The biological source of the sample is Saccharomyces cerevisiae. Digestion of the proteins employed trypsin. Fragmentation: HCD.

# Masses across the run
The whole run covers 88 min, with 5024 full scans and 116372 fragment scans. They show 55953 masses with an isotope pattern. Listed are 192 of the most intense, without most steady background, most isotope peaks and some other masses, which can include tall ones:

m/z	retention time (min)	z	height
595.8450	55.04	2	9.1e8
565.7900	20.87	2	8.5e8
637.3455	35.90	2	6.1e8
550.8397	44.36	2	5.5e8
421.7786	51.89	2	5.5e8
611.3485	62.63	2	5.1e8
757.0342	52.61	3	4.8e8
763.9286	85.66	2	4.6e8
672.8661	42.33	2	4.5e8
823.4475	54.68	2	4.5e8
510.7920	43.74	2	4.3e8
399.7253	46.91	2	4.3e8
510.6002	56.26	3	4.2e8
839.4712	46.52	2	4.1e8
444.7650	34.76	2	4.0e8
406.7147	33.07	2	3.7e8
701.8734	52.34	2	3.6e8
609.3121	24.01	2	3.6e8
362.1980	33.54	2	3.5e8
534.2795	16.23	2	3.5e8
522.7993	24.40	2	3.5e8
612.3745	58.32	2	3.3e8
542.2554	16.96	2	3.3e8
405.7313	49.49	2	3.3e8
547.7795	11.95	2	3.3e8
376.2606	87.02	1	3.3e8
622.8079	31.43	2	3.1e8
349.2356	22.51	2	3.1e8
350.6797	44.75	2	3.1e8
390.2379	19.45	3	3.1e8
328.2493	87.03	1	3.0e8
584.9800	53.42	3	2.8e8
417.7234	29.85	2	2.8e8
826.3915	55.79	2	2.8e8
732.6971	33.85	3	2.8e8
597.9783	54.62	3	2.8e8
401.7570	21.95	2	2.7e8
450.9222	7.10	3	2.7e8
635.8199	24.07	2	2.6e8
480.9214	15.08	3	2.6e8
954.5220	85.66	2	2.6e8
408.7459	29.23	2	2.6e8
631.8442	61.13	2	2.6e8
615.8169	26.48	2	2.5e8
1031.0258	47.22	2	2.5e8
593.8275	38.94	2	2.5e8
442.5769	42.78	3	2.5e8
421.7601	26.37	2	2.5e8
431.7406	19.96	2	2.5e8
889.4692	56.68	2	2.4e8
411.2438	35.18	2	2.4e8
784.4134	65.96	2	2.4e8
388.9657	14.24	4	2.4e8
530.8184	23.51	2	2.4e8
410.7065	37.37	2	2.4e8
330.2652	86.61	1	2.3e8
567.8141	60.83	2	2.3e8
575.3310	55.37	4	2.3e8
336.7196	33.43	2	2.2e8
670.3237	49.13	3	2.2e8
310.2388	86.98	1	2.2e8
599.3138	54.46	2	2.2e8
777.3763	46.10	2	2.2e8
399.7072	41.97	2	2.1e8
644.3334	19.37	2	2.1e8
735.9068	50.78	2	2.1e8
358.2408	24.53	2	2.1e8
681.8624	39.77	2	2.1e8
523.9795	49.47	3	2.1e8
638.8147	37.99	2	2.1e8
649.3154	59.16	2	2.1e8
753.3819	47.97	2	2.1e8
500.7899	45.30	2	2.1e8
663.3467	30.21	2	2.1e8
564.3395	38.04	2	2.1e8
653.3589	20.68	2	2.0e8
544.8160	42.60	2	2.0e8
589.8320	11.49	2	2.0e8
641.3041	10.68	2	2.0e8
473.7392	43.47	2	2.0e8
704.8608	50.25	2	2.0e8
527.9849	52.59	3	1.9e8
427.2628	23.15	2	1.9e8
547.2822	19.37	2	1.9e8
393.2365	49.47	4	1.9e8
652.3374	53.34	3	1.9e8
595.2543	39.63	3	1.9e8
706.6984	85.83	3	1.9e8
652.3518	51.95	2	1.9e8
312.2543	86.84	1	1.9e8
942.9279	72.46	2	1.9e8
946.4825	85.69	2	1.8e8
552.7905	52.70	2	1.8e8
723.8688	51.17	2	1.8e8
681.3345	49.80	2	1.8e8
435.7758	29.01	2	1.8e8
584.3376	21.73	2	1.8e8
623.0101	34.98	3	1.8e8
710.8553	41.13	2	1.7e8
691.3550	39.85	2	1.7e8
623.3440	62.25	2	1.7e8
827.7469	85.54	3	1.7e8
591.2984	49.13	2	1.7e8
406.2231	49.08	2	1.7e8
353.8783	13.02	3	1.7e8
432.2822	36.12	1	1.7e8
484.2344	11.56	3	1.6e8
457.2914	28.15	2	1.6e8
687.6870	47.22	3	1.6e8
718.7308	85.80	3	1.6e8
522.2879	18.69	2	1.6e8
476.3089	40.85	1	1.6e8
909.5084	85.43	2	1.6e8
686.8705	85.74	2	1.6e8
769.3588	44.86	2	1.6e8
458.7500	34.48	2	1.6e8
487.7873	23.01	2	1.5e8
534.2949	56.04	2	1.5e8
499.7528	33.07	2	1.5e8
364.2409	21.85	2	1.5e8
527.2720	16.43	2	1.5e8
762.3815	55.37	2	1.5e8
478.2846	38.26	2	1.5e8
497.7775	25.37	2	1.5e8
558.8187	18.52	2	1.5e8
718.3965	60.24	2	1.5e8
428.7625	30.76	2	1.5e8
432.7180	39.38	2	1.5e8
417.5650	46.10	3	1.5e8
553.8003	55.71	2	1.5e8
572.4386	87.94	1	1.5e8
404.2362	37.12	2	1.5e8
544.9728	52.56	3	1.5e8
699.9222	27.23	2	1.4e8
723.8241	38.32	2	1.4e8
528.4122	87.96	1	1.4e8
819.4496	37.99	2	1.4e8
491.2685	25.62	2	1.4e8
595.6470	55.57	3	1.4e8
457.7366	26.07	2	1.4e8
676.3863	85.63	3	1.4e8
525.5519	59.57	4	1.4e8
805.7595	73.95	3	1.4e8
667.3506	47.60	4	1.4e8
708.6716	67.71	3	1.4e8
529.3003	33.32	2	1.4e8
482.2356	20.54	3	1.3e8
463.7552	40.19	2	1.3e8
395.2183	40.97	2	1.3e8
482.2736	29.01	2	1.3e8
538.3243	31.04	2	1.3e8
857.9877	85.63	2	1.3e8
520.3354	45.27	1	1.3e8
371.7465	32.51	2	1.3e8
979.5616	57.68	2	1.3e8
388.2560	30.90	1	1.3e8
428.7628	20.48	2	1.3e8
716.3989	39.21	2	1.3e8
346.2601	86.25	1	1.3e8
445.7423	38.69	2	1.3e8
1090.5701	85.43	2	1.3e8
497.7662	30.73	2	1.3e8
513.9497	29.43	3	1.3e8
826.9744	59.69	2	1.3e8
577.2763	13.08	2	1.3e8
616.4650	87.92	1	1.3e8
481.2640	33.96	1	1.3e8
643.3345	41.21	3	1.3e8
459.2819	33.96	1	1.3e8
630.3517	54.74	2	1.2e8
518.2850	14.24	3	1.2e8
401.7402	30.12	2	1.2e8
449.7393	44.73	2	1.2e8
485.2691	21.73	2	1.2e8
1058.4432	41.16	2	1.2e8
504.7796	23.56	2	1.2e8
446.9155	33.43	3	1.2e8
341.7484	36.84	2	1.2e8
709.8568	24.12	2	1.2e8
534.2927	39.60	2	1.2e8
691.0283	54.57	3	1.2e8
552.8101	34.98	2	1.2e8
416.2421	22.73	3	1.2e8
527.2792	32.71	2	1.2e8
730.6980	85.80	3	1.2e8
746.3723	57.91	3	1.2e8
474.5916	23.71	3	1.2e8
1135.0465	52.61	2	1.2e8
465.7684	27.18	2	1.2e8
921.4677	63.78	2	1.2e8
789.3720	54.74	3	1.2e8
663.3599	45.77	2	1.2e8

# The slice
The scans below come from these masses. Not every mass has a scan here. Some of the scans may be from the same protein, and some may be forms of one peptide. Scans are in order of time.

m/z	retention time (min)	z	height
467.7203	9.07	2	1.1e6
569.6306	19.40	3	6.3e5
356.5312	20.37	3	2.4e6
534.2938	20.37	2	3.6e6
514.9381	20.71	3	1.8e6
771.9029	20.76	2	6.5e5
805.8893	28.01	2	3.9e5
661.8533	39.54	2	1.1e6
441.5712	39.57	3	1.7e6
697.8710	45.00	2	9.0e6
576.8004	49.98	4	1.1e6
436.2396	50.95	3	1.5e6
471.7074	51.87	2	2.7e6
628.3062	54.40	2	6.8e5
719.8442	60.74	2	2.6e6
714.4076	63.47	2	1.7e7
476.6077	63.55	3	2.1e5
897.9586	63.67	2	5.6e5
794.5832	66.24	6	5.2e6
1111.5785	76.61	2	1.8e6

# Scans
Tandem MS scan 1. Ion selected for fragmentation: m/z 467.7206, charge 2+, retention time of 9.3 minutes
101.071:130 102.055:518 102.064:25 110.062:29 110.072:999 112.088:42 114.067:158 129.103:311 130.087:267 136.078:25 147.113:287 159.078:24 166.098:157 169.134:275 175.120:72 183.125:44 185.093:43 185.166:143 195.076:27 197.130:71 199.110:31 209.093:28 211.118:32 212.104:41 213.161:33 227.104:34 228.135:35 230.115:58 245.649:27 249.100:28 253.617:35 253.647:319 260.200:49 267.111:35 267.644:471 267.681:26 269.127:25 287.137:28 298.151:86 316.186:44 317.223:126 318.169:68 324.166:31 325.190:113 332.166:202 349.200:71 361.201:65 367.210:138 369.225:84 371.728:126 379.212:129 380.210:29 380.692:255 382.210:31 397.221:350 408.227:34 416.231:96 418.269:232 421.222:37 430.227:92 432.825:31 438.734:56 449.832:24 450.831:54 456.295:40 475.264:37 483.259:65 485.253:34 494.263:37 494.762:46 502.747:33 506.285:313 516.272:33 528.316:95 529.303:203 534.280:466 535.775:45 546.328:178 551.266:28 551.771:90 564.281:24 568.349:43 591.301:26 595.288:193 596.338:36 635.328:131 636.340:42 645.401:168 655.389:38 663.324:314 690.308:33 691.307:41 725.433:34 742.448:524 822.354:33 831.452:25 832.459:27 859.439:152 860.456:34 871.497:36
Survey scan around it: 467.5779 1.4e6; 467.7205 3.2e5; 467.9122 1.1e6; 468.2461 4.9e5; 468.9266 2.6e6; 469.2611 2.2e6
Assignments: no ion series assigned
Assignment: none found

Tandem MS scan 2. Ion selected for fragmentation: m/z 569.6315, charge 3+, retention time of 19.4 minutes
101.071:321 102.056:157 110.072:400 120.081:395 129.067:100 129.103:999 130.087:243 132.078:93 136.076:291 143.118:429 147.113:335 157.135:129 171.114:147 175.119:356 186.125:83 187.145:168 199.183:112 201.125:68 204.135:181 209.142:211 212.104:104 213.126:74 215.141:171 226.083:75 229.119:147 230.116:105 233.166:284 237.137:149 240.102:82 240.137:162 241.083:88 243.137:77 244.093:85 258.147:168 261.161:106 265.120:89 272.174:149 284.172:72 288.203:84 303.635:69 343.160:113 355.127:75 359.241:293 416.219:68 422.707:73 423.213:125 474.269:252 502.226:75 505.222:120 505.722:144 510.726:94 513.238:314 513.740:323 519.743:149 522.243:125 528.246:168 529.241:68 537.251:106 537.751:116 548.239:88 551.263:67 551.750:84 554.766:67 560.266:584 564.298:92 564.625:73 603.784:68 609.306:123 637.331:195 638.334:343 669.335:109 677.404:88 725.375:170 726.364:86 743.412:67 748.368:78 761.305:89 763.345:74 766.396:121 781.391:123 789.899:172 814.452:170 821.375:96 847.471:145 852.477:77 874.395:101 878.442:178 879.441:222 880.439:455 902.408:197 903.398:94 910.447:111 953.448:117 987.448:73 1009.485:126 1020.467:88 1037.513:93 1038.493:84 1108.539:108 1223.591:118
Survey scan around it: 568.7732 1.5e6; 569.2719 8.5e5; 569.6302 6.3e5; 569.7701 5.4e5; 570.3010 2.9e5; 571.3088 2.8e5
Assignments: 147.113 y1; 1037.513 y8; 1108.539 y9; 554.766 y9++; 1223.591 y10; 725.375 y12++; 789.899 y13++; 258.147 b2; 129.103 y1-H2O; 130.087 y1-NH3; 1020.467 y8-NH3; 603.784 y10-NH3++; 781.391 y13-NH3++; 240.137 b2-H2O; 101.071 immonium Q; 102.056 immonium E; 120.081 immonium F
Assignment: KELLDAQSDREFQK 90%
Likely co-fragmented peptide: QENQYDALR/2 at m/z 568.77, with 175.119 y1; 288.203 y2; 359.241 y3; 474.269 y4; 637.331 y5; 879.441 y7

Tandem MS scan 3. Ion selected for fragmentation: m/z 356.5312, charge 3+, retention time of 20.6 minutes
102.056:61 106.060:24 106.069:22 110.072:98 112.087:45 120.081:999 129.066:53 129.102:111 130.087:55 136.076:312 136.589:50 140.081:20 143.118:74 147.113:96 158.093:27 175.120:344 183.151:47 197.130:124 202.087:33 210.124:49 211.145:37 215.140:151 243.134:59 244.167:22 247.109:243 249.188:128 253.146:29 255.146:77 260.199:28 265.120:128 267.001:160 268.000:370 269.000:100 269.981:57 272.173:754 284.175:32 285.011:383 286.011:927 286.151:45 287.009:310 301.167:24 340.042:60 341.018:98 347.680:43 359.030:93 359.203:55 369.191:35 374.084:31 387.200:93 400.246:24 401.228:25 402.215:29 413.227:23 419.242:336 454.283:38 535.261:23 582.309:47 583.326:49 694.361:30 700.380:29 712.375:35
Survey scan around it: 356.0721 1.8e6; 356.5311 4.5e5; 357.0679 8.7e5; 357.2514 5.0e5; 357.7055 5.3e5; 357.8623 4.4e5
Assignments: 147.113 y1; 284.175 y2; 454.283 y4; 583.326 y5; 712.375 y6; 413.227 y7++; 243.134 b2; 129.102 y1-H2O; 130.087 y1-NH3; 694.361 y6-H2O; 347.680 y6-H2O++; 102.056 a1; 215.140 a2; 110.072 immonium H
Assignment: EILEEGLHK 90%

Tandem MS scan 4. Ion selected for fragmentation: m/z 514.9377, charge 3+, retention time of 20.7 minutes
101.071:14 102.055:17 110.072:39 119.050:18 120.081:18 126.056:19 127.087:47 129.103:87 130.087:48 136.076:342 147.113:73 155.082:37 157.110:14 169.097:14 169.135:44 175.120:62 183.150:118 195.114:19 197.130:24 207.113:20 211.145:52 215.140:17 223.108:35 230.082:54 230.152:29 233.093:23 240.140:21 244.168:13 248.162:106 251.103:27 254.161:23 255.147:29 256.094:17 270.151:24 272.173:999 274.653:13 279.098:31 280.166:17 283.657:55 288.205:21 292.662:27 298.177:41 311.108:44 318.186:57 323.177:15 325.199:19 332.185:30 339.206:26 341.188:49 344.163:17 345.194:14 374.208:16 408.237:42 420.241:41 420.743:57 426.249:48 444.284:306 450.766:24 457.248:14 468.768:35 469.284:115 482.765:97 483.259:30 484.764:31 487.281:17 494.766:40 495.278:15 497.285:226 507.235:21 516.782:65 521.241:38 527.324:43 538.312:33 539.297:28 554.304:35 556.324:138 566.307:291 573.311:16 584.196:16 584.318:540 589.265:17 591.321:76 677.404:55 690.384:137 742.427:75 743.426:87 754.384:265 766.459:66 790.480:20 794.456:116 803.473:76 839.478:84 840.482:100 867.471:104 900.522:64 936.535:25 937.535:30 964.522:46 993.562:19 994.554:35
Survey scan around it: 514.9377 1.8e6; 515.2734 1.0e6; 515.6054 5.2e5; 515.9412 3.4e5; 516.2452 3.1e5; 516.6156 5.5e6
Assignments: 175.120 y1; 742.427 y6; 839.478 y7; 420.241 y7++; 936.535 y8; 468.768 y8++; 993.562 y9; 497.285 y9++; 690.384 y13++; 279.098 b2; 157.110 y1-H2O; 589.265 b6-H2O; 251.103 a2; 102.055 immonium E; 136.076 immonium Y
Assignment: YDGTLGPPPVENKR 90%

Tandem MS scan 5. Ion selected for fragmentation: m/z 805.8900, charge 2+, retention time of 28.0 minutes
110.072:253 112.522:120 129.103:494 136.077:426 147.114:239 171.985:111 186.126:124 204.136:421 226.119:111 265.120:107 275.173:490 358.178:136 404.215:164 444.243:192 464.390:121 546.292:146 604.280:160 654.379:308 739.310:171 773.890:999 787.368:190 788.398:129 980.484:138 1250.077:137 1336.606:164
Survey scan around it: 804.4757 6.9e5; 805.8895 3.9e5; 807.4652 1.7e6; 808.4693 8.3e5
Assignments: 147.114 y1; 204.136 y2; 275.173 y3; 404.215 y4; 444.243 b3; 654.379 b5; 604.280 b9++; 1336.606 b10; 129.103 y1-H2O; 186.126 y2-H2O; 773.890 parent-CH4SO++; 136.077 immonium Y
Assignment: RWTPIM[Oxidation]ENYEAGK 99%

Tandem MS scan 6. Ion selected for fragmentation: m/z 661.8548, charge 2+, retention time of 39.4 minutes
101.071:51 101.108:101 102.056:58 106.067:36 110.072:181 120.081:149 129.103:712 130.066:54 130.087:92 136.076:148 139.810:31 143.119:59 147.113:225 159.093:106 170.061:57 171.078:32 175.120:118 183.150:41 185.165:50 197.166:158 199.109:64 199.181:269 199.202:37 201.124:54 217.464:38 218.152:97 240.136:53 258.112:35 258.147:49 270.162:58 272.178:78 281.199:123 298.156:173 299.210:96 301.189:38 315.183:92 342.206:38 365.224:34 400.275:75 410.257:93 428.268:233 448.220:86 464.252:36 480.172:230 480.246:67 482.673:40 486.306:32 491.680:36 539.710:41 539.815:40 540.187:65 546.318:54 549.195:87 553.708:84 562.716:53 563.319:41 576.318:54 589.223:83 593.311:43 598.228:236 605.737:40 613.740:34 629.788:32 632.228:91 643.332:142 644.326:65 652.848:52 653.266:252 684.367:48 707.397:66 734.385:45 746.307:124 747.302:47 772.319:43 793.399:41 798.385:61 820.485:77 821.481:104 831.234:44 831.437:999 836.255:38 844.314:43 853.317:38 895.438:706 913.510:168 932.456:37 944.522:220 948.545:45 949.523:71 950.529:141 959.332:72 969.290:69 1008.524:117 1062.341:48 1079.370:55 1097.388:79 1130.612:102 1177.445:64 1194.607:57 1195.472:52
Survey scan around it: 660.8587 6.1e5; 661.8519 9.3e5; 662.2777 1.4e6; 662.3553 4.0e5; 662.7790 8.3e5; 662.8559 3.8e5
Assignments: 175.120 y1; 798.385 y6; 895.438 y7; 448.220 y7++; 1008.524 y8; 1194.607 y9; 315.183 b2; 428.268 b3; 734.385 y6-CH4SO; 831.437 y7-CH4SO; 944.522 y8-CH4SO; 1130.612 y9-CH4SO; 298.156 b2-NH3; 410.257 b3-H2O; 101.108 a1; 400.275 a3; 652.848 parent-H2O++; 102.056 immonium E; 136.076 immonium Y; 159.093 immonium W
Assignment: KWIPYAELM[Oxidation]R 99%

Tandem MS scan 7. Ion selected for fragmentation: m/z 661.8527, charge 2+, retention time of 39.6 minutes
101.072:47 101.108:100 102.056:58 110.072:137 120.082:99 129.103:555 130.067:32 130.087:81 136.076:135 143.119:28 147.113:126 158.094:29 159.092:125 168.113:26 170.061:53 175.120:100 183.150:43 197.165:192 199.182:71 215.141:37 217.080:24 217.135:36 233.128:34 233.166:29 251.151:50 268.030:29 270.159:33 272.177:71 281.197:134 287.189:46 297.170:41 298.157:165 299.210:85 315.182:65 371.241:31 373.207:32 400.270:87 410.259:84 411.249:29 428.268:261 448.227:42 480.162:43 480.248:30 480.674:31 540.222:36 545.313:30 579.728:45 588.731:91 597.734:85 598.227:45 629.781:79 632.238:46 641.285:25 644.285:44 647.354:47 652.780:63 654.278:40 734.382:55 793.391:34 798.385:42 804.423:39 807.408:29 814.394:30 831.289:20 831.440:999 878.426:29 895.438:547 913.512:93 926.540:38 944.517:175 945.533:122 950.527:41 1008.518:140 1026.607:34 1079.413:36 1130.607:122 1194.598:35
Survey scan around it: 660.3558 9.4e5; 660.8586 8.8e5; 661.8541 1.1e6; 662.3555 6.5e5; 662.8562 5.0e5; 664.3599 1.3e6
Same precursor as scan 6 and at about the same time. Recurring here: scan 6's b2, b3, y1, y6, y7, y7++, y8 and y9.
Assignments: 175.120 y1; 798.385 y6; 895.438 y7; 448.227 y7++; 1008.518 y8; 1194.598 y9; 315.182 b2; 428.268 b3; 158.094 y1-NH3; 371.241 y3-CH4SO; 734.382 y6-CH4SO; 831.440 y7-CH4SO; 944.517 y8-CH4SO; 1130.607 y9-CH4SO; 297.170 b2-H2O; 298.157 b2-NH3; 410.259 b3-H2O; 101.108 a1; 287.189 a2; 400.270 a3; 102.056 immonium E; 136.076 immonium Y; 159.092 immonium W
Assignment: KWIPYAELM[Oxidation]R 99%

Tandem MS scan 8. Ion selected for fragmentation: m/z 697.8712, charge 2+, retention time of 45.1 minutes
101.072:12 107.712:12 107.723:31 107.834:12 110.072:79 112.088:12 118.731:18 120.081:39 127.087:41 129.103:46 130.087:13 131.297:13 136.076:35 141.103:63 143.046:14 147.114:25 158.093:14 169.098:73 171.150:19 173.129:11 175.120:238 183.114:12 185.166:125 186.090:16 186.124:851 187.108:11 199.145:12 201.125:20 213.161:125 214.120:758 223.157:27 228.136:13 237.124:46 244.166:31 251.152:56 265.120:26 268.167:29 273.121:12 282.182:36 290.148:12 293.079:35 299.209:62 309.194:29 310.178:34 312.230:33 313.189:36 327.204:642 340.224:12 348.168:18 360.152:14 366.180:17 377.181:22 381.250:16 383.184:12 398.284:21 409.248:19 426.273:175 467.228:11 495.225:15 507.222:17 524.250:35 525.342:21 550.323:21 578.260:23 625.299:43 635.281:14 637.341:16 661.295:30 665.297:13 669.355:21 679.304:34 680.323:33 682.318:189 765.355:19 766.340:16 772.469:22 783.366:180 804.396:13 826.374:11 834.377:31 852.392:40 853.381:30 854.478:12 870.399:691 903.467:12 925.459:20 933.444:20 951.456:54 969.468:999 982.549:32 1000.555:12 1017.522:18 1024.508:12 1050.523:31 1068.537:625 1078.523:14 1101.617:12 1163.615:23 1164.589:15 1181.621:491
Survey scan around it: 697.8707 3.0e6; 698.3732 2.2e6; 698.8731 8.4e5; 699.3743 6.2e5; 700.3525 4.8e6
Assignments: 175.120 y1; 290.148 y2; 377.181 y3; 524.250 y4; 625.299 y5; 682.318 y6; 783.366 y7; 870.399 y8; 969.468 y9; 1068.537 y10; 1181.621 y11; 214.120 b2; 327.204 b3; 426.273 b4; 525.342 b5; 158.093 y1-NH3; 273.121 y2-NH3; 360.152 y3-NH3; 507.222 y4-NH3; 665.297 y6-NH3; 765.355 y7-H2O; 766.340 y7-NH3; 383.184 y7-H2O++; 852.392 y8-H2O; 951.456 y9-H2O; 1050.523 y10-H2O; 1163.615 y11-H2O; 1164.589 y11-NH3; 309.194 b3-H2O; 310.178 b3-NH3; 409.248 b4-NH3; 1000.555 b10-H2O; 186.124 a2; 299.209 a3; 169.098 int. VS-H2O; 171.150 int. VV-CO; 185.166 int. VL-CO; 187.108 int. VS; 199.145 int. VV; 213.161 int. VL; 312.230 int. VLV; 112.088 immonium R-NH3; 120.081 immonium F
Assignment: NVLVVSTGTFSDR 99%

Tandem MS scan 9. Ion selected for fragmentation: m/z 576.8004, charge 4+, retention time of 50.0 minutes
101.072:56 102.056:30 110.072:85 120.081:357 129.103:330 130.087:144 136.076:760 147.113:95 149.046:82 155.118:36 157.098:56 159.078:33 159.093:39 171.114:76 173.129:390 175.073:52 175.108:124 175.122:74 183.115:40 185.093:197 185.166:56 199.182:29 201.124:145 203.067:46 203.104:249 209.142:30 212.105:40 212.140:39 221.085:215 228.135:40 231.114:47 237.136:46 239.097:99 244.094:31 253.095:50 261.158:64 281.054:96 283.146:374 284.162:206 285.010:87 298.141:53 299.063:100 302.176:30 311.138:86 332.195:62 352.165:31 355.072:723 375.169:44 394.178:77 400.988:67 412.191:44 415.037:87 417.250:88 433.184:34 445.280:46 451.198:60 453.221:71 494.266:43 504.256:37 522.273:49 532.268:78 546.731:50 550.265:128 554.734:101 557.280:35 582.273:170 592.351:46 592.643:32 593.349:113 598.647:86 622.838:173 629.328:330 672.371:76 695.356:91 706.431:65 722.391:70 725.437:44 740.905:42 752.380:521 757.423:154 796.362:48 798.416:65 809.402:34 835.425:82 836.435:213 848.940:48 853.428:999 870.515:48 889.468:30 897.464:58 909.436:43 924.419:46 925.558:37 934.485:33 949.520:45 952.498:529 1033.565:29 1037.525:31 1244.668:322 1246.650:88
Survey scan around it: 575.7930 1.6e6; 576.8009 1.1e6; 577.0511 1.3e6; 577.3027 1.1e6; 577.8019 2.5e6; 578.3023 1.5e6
Assignments: 175.122 y1; 417.250 y3; 532.268 y4; 629.328 y5; 757.423 y6; 870.515 y7; 1033.565 y8; 1244.668 y10; 622.838 y10++; 672.371 y11++; 740.905 y12++; 494.266 y12+++; 798.416 y13++; 848.940 y14++; 897.464 y15++; 598.647 y15+++; 311.138 b2; 412.191 b3; 394.178 b3-H2O; 283.146 a2; 352.165 int. N[Deamidated]HV; 375.169 int. PNY; 451.198 int. PTN[Deamidated]H; 550.265 int. PTN[Deamidated]HV; 102.056 immonium E; 110.072 immonium H; 120.081 immonium F; 136.076 immonium Y
Assignment: YFTVPTN[Deamidated]HVPNYIKPDLER 98%

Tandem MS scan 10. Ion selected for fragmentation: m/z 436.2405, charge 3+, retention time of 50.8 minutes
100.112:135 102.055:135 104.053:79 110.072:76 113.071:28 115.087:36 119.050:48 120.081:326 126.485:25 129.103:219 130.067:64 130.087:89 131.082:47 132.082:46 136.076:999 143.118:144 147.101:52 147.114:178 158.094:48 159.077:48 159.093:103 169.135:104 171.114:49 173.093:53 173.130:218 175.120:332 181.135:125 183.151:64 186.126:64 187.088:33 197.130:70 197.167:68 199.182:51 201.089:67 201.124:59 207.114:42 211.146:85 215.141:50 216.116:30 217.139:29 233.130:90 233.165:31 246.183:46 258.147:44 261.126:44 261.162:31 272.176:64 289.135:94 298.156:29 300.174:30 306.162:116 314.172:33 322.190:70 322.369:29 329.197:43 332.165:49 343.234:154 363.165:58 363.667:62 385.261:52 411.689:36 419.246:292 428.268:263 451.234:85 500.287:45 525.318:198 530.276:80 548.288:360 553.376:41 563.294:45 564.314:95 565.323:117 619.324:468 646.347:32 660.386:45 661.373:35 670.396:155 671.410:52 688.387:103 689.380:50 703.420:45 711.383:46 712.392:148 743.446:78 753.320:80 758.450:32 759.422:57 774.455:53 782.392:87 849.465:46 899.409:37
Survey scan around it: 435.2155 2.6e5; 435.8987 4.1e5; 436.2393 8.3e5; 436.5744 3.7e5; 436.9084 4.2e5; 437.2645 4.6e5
Compared with scan 7, this peptide measures about 15.99 Da lighter. Recurring here: that scan's b3 and y1. Shifted by that mass: that scan's y6 to 782.392.
Assignments: 175.120 y1; 306.162 y2; 419.246 y3; 548.288 y4; 619.324 y5; 782.392 y6; 158.094 b2++; 428.268 b3; 525.318 b4; 688.387 b5; 759.422 b6; 289.135 y2-NH3; 530.276 y4-H2O; 298.156 b2-NH3; 660.386 a5; 173.093 int. AE-CO; 183.151 int. IP-CO; 201.089 int. AE; 211.146 int. IP; 233.130 int. PY-CO; 261.126 int. PY; 272.176 int. WI-CO; 300.174 int. WI; 314.172 int. AEL; 332.165 int. PYA; 102.055 immonium E; 104.053 immonium M; 136.076 immonium Y; 159.093 immonium W
Assignment: KWIPYAELMR 99%

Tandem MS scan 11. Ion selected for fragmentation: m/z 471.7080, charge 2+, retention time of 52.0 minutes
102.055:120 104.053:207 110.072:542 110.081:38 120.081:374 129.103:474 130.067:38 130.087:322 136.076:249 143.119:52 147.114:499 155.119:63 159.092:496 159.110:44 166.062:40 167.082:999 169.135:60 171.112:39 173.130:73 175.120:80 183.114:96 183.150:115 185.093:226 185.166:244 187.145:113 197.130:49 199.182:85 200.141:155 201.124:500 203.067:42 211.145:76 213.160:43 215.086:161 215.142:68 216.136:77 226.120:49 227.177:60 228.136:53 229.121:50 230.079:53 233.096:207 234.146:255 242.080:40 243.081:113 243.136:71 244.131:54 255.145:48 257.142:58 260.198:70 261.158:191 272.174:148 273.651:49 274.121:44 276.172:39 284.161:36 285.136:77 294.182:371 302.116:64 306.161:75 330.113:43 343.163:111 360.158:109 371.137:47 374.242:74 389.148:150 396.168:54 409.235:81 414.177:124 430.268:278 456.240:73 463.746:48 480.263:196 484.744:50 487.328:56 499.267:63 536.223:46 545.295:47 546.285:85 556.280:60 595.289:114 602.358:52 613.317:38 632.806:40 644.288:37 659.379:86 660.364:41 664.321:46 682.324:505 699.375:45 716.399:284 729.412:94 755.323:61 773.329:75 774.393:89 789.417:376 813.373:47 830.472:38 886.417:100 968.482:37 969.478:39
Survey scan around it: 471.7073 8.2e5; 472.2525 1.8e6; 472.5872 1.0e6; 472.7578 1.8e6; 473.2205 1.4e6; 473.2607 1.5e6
Assignments: 147.114 y1; 294.182 y2; 480.263 y3; 595.289 y4; 682.324 y5; 129.103 y1-H2O; 130.087 y1-NH3; 276.172 y2-H2O; 243.081 b2-H2O; 330.113 b3-H2O; 102.055 a1; 233.096 a2; 371.137 int. SDW-H2O; 389.148 int. SDW; 104.053 immonium M; 120.081 immonium F; 159.092 immonium W
Assignment: EMSDWFK 99%

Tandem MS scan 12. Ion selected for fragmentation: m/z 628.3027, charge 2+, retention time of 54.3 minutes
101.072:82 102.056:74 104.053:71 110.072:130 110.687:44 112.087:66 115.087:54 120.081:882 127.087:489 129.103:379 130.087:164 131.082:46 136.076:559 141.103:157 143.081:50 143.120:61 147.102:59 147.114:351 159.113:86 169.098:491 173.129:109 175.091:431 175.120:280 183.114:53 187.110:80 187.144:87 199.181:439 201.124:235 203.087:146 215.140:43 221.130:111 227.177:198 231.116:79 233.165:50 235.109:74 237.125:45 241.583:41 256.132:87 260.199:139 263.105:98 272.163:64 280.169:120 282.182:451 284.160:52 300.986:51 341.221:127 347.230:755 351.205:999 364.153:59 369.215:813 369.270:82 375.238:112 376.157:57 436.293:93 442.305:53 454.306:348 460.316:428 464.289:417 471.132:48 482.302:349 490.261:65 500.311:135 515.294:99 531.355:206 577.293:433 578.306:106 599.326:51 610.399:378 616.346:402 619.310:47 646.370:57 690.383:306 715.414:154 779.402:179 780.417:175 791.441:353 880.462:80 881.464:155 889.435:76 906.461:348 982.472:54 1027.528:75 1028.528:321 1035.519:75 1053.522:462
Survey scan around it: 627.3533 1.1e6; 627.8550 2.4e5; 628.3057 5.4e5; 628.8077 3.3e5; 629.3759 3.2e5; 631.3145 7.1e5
Assignments: 175.120 y1; 375.238 y3; 490.261 y4; 577.293 y5; 690.383 y6; 791.441 y7; 906.461 y8; 1053.522 y9; 203.087 b2; 889.435 y8-NH3; 1035.519 y9-H2O; 175.091 a2; 619.310 parent-H2O++; 364.153 int. FDT; 104.053 immonium M; 112.087 immonium R-NH3; 120.081 immonium F
Assignment: AMFDTISDSIR 90%

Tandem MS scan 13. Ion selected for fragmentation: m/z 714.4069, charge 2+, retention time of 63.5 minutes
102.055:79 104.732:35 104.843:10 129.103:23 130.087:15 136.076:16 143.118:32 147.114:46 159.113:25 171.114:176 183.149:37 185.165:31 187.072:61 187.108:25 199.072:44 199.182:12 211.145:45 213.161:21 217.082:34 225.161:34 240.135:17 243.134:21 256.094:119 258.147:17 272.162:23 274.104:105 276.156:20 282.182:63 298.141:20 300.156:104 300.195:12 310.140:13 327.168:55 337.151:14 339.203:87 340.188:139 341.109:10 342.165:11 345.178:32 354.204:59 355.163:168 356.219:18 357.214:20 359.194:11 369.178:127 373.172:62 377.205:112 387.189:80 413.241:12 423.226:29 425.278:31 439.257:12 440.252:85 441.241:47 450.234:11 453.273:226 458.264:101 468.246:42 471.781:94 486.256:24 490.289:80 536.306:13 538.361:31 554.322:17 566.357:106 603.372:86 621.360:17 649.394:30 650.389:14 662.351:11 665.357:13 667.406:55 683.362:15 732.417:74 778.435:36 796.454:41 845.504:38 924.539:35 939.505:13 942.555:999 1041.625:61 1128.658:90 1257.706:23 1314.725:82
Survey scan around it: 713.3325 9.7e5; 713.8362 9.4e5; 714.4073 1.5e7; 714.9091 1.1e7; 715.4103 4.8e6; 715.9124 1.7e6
Assignments: 147.114 y1; 276.156 y2; 377.205 y3; 490.289 y4; 603.372 y5; 732.417 y6; 845.504 y7; 942.555 y8; 471.781 y8++; 1041.625 y9; 1128.658 y10; 1257.706 y11; 1314.725 y12; 171.114 b2; 300.156 b3; 387.189 b4; 486.256 b5; 129.103 y1-H2O; 130.087 y1-NH3; 258.147 y2-H2O; 359.194 y3-H2O; 924.539 y8-H2O; 369.178 b4-H2O; 468.246 b5-H2O; 143.118 a2; 272.162 a3; 458.264 a5; 159.113 int. SV-CO; 183.149 int. PL-CO; 187.072 int. GE; 187.108 int. SV; 199.072 int. ES-H2O; 211.145 int. PL; 217.082 int. ES; 243.134 int. LE; 256.094 int. GES-H2O; 274.104 int. GES; 340.188 int. PLE; 356.219 int. LEL; 373.172 int. GESV; 439.257 int. VPLE; 453.273 int. PLEL; 566.357 int. PLELI; 667.406 int. PLELIT; 102.055 immonium E
Assignment: IGESVPLELITEK 99%

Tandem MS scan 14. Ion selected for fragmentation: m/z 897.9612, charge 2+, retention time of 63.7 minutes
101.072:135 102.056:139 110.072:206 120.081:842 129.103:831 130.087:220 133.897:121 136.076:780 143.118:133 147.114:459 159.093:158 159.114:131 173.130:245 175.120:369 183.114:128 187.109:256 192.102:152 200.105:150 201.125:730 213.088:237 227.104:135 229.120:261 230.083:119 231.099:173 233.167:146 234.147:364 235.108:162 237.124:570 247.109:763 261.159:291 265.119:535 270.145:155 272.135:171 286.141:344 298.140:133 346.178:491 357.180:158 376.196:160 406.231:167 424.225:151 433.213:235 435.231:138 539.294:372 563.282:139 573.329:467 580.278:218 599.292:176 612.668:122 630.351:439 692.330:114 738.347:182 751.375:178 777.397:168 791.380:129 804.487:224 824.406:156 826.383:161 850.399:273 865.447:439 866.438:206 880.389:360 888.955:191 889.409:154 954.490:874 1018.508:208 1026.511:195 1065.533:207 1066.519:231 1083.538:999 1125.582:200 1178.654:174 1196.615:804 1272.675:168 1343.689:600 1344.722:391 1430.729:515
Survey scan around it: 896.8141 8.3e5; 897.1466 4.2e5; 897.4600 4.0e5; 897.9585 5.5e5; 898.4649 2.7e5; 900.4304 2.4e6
Assignments: 147.114 y1; 261.159 y2; 424.225 y3; 272.135 b2; 539.294 b5; 751.375 b7; 376.196 b7++; 1026.511 b9; 1125.582 b10; 563.282 b10++; 129.103 y1-H2O; 130.087 y1-NH3; 888.955 parent-H2O++; 101.072 immonium Q; 120.081 immonium F; 136.076 immonium Y
Assignment: RDPGLPDFQVFVYNK 90%

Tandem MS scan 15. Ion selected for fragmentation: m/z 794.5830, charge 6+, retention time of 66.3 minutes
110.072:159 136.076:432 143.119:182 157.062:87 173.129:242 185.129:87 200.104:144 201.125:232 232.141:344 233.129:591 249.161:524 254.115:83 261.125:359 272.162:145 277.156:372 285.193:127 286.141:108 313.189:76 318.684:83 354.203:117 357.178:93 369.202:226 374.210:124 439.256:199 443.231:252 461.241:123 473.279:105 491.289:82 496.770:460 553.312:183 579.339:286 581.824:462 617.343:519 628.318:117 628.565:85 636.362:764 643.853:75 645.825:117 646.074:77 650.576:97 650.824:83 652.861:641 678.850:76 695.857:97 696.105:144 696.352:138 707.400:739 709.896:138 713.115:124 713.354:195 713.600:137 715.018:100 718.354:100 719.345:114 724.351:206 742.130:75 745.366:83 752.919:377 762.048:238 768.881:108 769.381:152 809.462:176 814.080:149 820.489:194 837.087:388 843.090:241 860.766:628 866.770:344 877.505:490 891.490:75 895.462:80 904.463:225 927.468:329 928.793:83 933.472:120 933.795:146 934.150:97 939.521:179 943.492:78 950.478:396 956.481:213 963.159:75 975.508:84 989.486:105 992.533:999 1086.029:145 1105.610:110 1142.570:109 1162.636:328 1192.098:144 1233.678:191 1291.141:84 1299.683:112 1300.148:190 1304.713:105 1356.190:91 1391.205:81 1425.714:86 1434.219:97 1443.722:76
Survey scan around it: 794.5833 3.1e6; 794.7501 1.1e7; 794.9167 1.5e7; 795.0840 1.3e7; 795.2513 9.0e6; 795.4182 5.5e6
Assignments: no ion series assigned
Assignment: no confident match

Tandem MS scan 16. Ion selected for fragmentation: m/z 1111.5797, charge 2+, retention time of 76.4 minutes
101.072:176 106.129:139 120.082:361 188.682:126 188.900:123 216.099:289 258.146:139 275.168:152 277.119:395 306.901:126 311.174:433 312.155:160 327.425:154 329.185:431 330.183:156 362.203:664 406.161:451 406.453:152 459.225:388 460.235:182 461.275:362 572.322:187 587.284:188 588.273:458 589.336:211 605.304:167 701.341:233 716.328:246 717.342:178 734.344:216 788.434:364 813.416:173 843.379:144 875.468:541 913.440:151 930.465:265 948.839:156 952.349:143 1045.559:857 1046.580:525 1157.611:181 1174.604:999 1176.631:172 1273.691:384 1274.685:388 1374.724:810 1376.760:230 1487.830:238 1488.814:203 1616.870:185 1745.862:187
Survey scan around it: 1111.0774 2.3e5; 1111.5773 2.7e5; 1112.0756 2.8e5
Assignments: 275.168 y2; 362.203 y3; 461.275 y4; 589.336 y5; 788.434 y7; 875.468 y8; 1045.559 y10; 1174.604 y11; 1273.691 y12; 1374.724 y13; 1487.830 y14; 1616.870 y15; 1745.862 y16; 216.099 b2; 329.185 b3; 605.304 b5; 734.344 b6; 258.146 y2-NH3; 1157.611 y11-NH3; 311.174 b3-H2O; 312.155 b3-NH3; 459.225 b4-NH3; 587.284 b5-H2O; 588.273 b5-NH3; 716.328 b6-H2O; 930.465 b8-H2O; 101.072 a1; 277.119 int. FE; 406.161 int. FEE; 120.082 immonium F; 1274.685 y12 iso1
Assignment: QSIFEEITVEGLSAQQVSQK via the M+1 peak 99%

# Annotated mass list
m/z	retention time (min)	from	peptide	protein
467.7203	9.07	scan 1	unknown	-
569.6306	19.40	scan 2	KELLDAQSDREFQK	SEN54
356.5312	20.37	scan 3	EILEEGLHK	AGX1
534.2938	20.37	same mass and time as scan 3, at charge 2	EILEEGLHK	AGX1
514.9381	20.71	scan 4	YDGTLGPPPVENKR	MRPS35
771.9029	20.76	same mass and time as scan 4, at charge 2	YDGTLGPPPVENKR	MRPS35
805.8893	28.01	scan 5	RWTPIM[Oxidation]ENYEAGK	AGX1
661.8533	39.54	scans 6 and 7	KWIPYAELM[Oxidation]R	COQ2
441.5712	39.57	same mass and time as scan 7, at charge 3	KWIPYAELM[Oxidation]R	COQ2
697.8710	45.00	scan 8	NVLVVSTGTFSDR	AGX1
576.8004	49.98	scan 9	YFTVPTN[Deamidated]HVPNYIKPDLER	MRPS35
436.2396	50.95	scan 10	KWIPYAELMR	COQ2
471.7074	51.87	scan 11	EMSDWFK	AGX1
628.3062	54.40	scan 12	AMFDTISDSIR	SEN54
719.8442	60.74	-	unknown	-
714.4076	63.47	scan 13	IGESVPLELITEK	AGX1
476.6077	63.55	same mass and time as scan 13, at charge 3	IGESVPLELITEK	AGX1
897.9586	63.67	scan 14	RDPGLPDFQVFVYNK	SEN54
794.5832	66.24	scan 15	unknown	-
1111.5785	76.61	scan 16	QSIFEEITVEGLSAQQVSQK via the M+1 peak	MRPS35

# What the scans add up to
- Scans 2, 12 and 14: 3 peptides of tRNA-splicing endonuclease subunit SEN54 (SEN54, Q02825). These scans cover residues 73-83, 274-287 and 307-321 of its 467 residues.
- Scans 3, 5, 8, 11 and 13: 5 peptides of Alanine--glyoxylate aminotransferase 1 (AGX1, P43567). These scans cover residues 88-100, 120-132, 240-252, 273-281 and 288-294 of its 385 residues.
- Scans 4, 9 and 16: 3 peptides of Small ribosomal subunit protein mS45 (MRPS35, P53292). These scans cover residues 76-94, 111-124 and 155-174 of its 345 residues.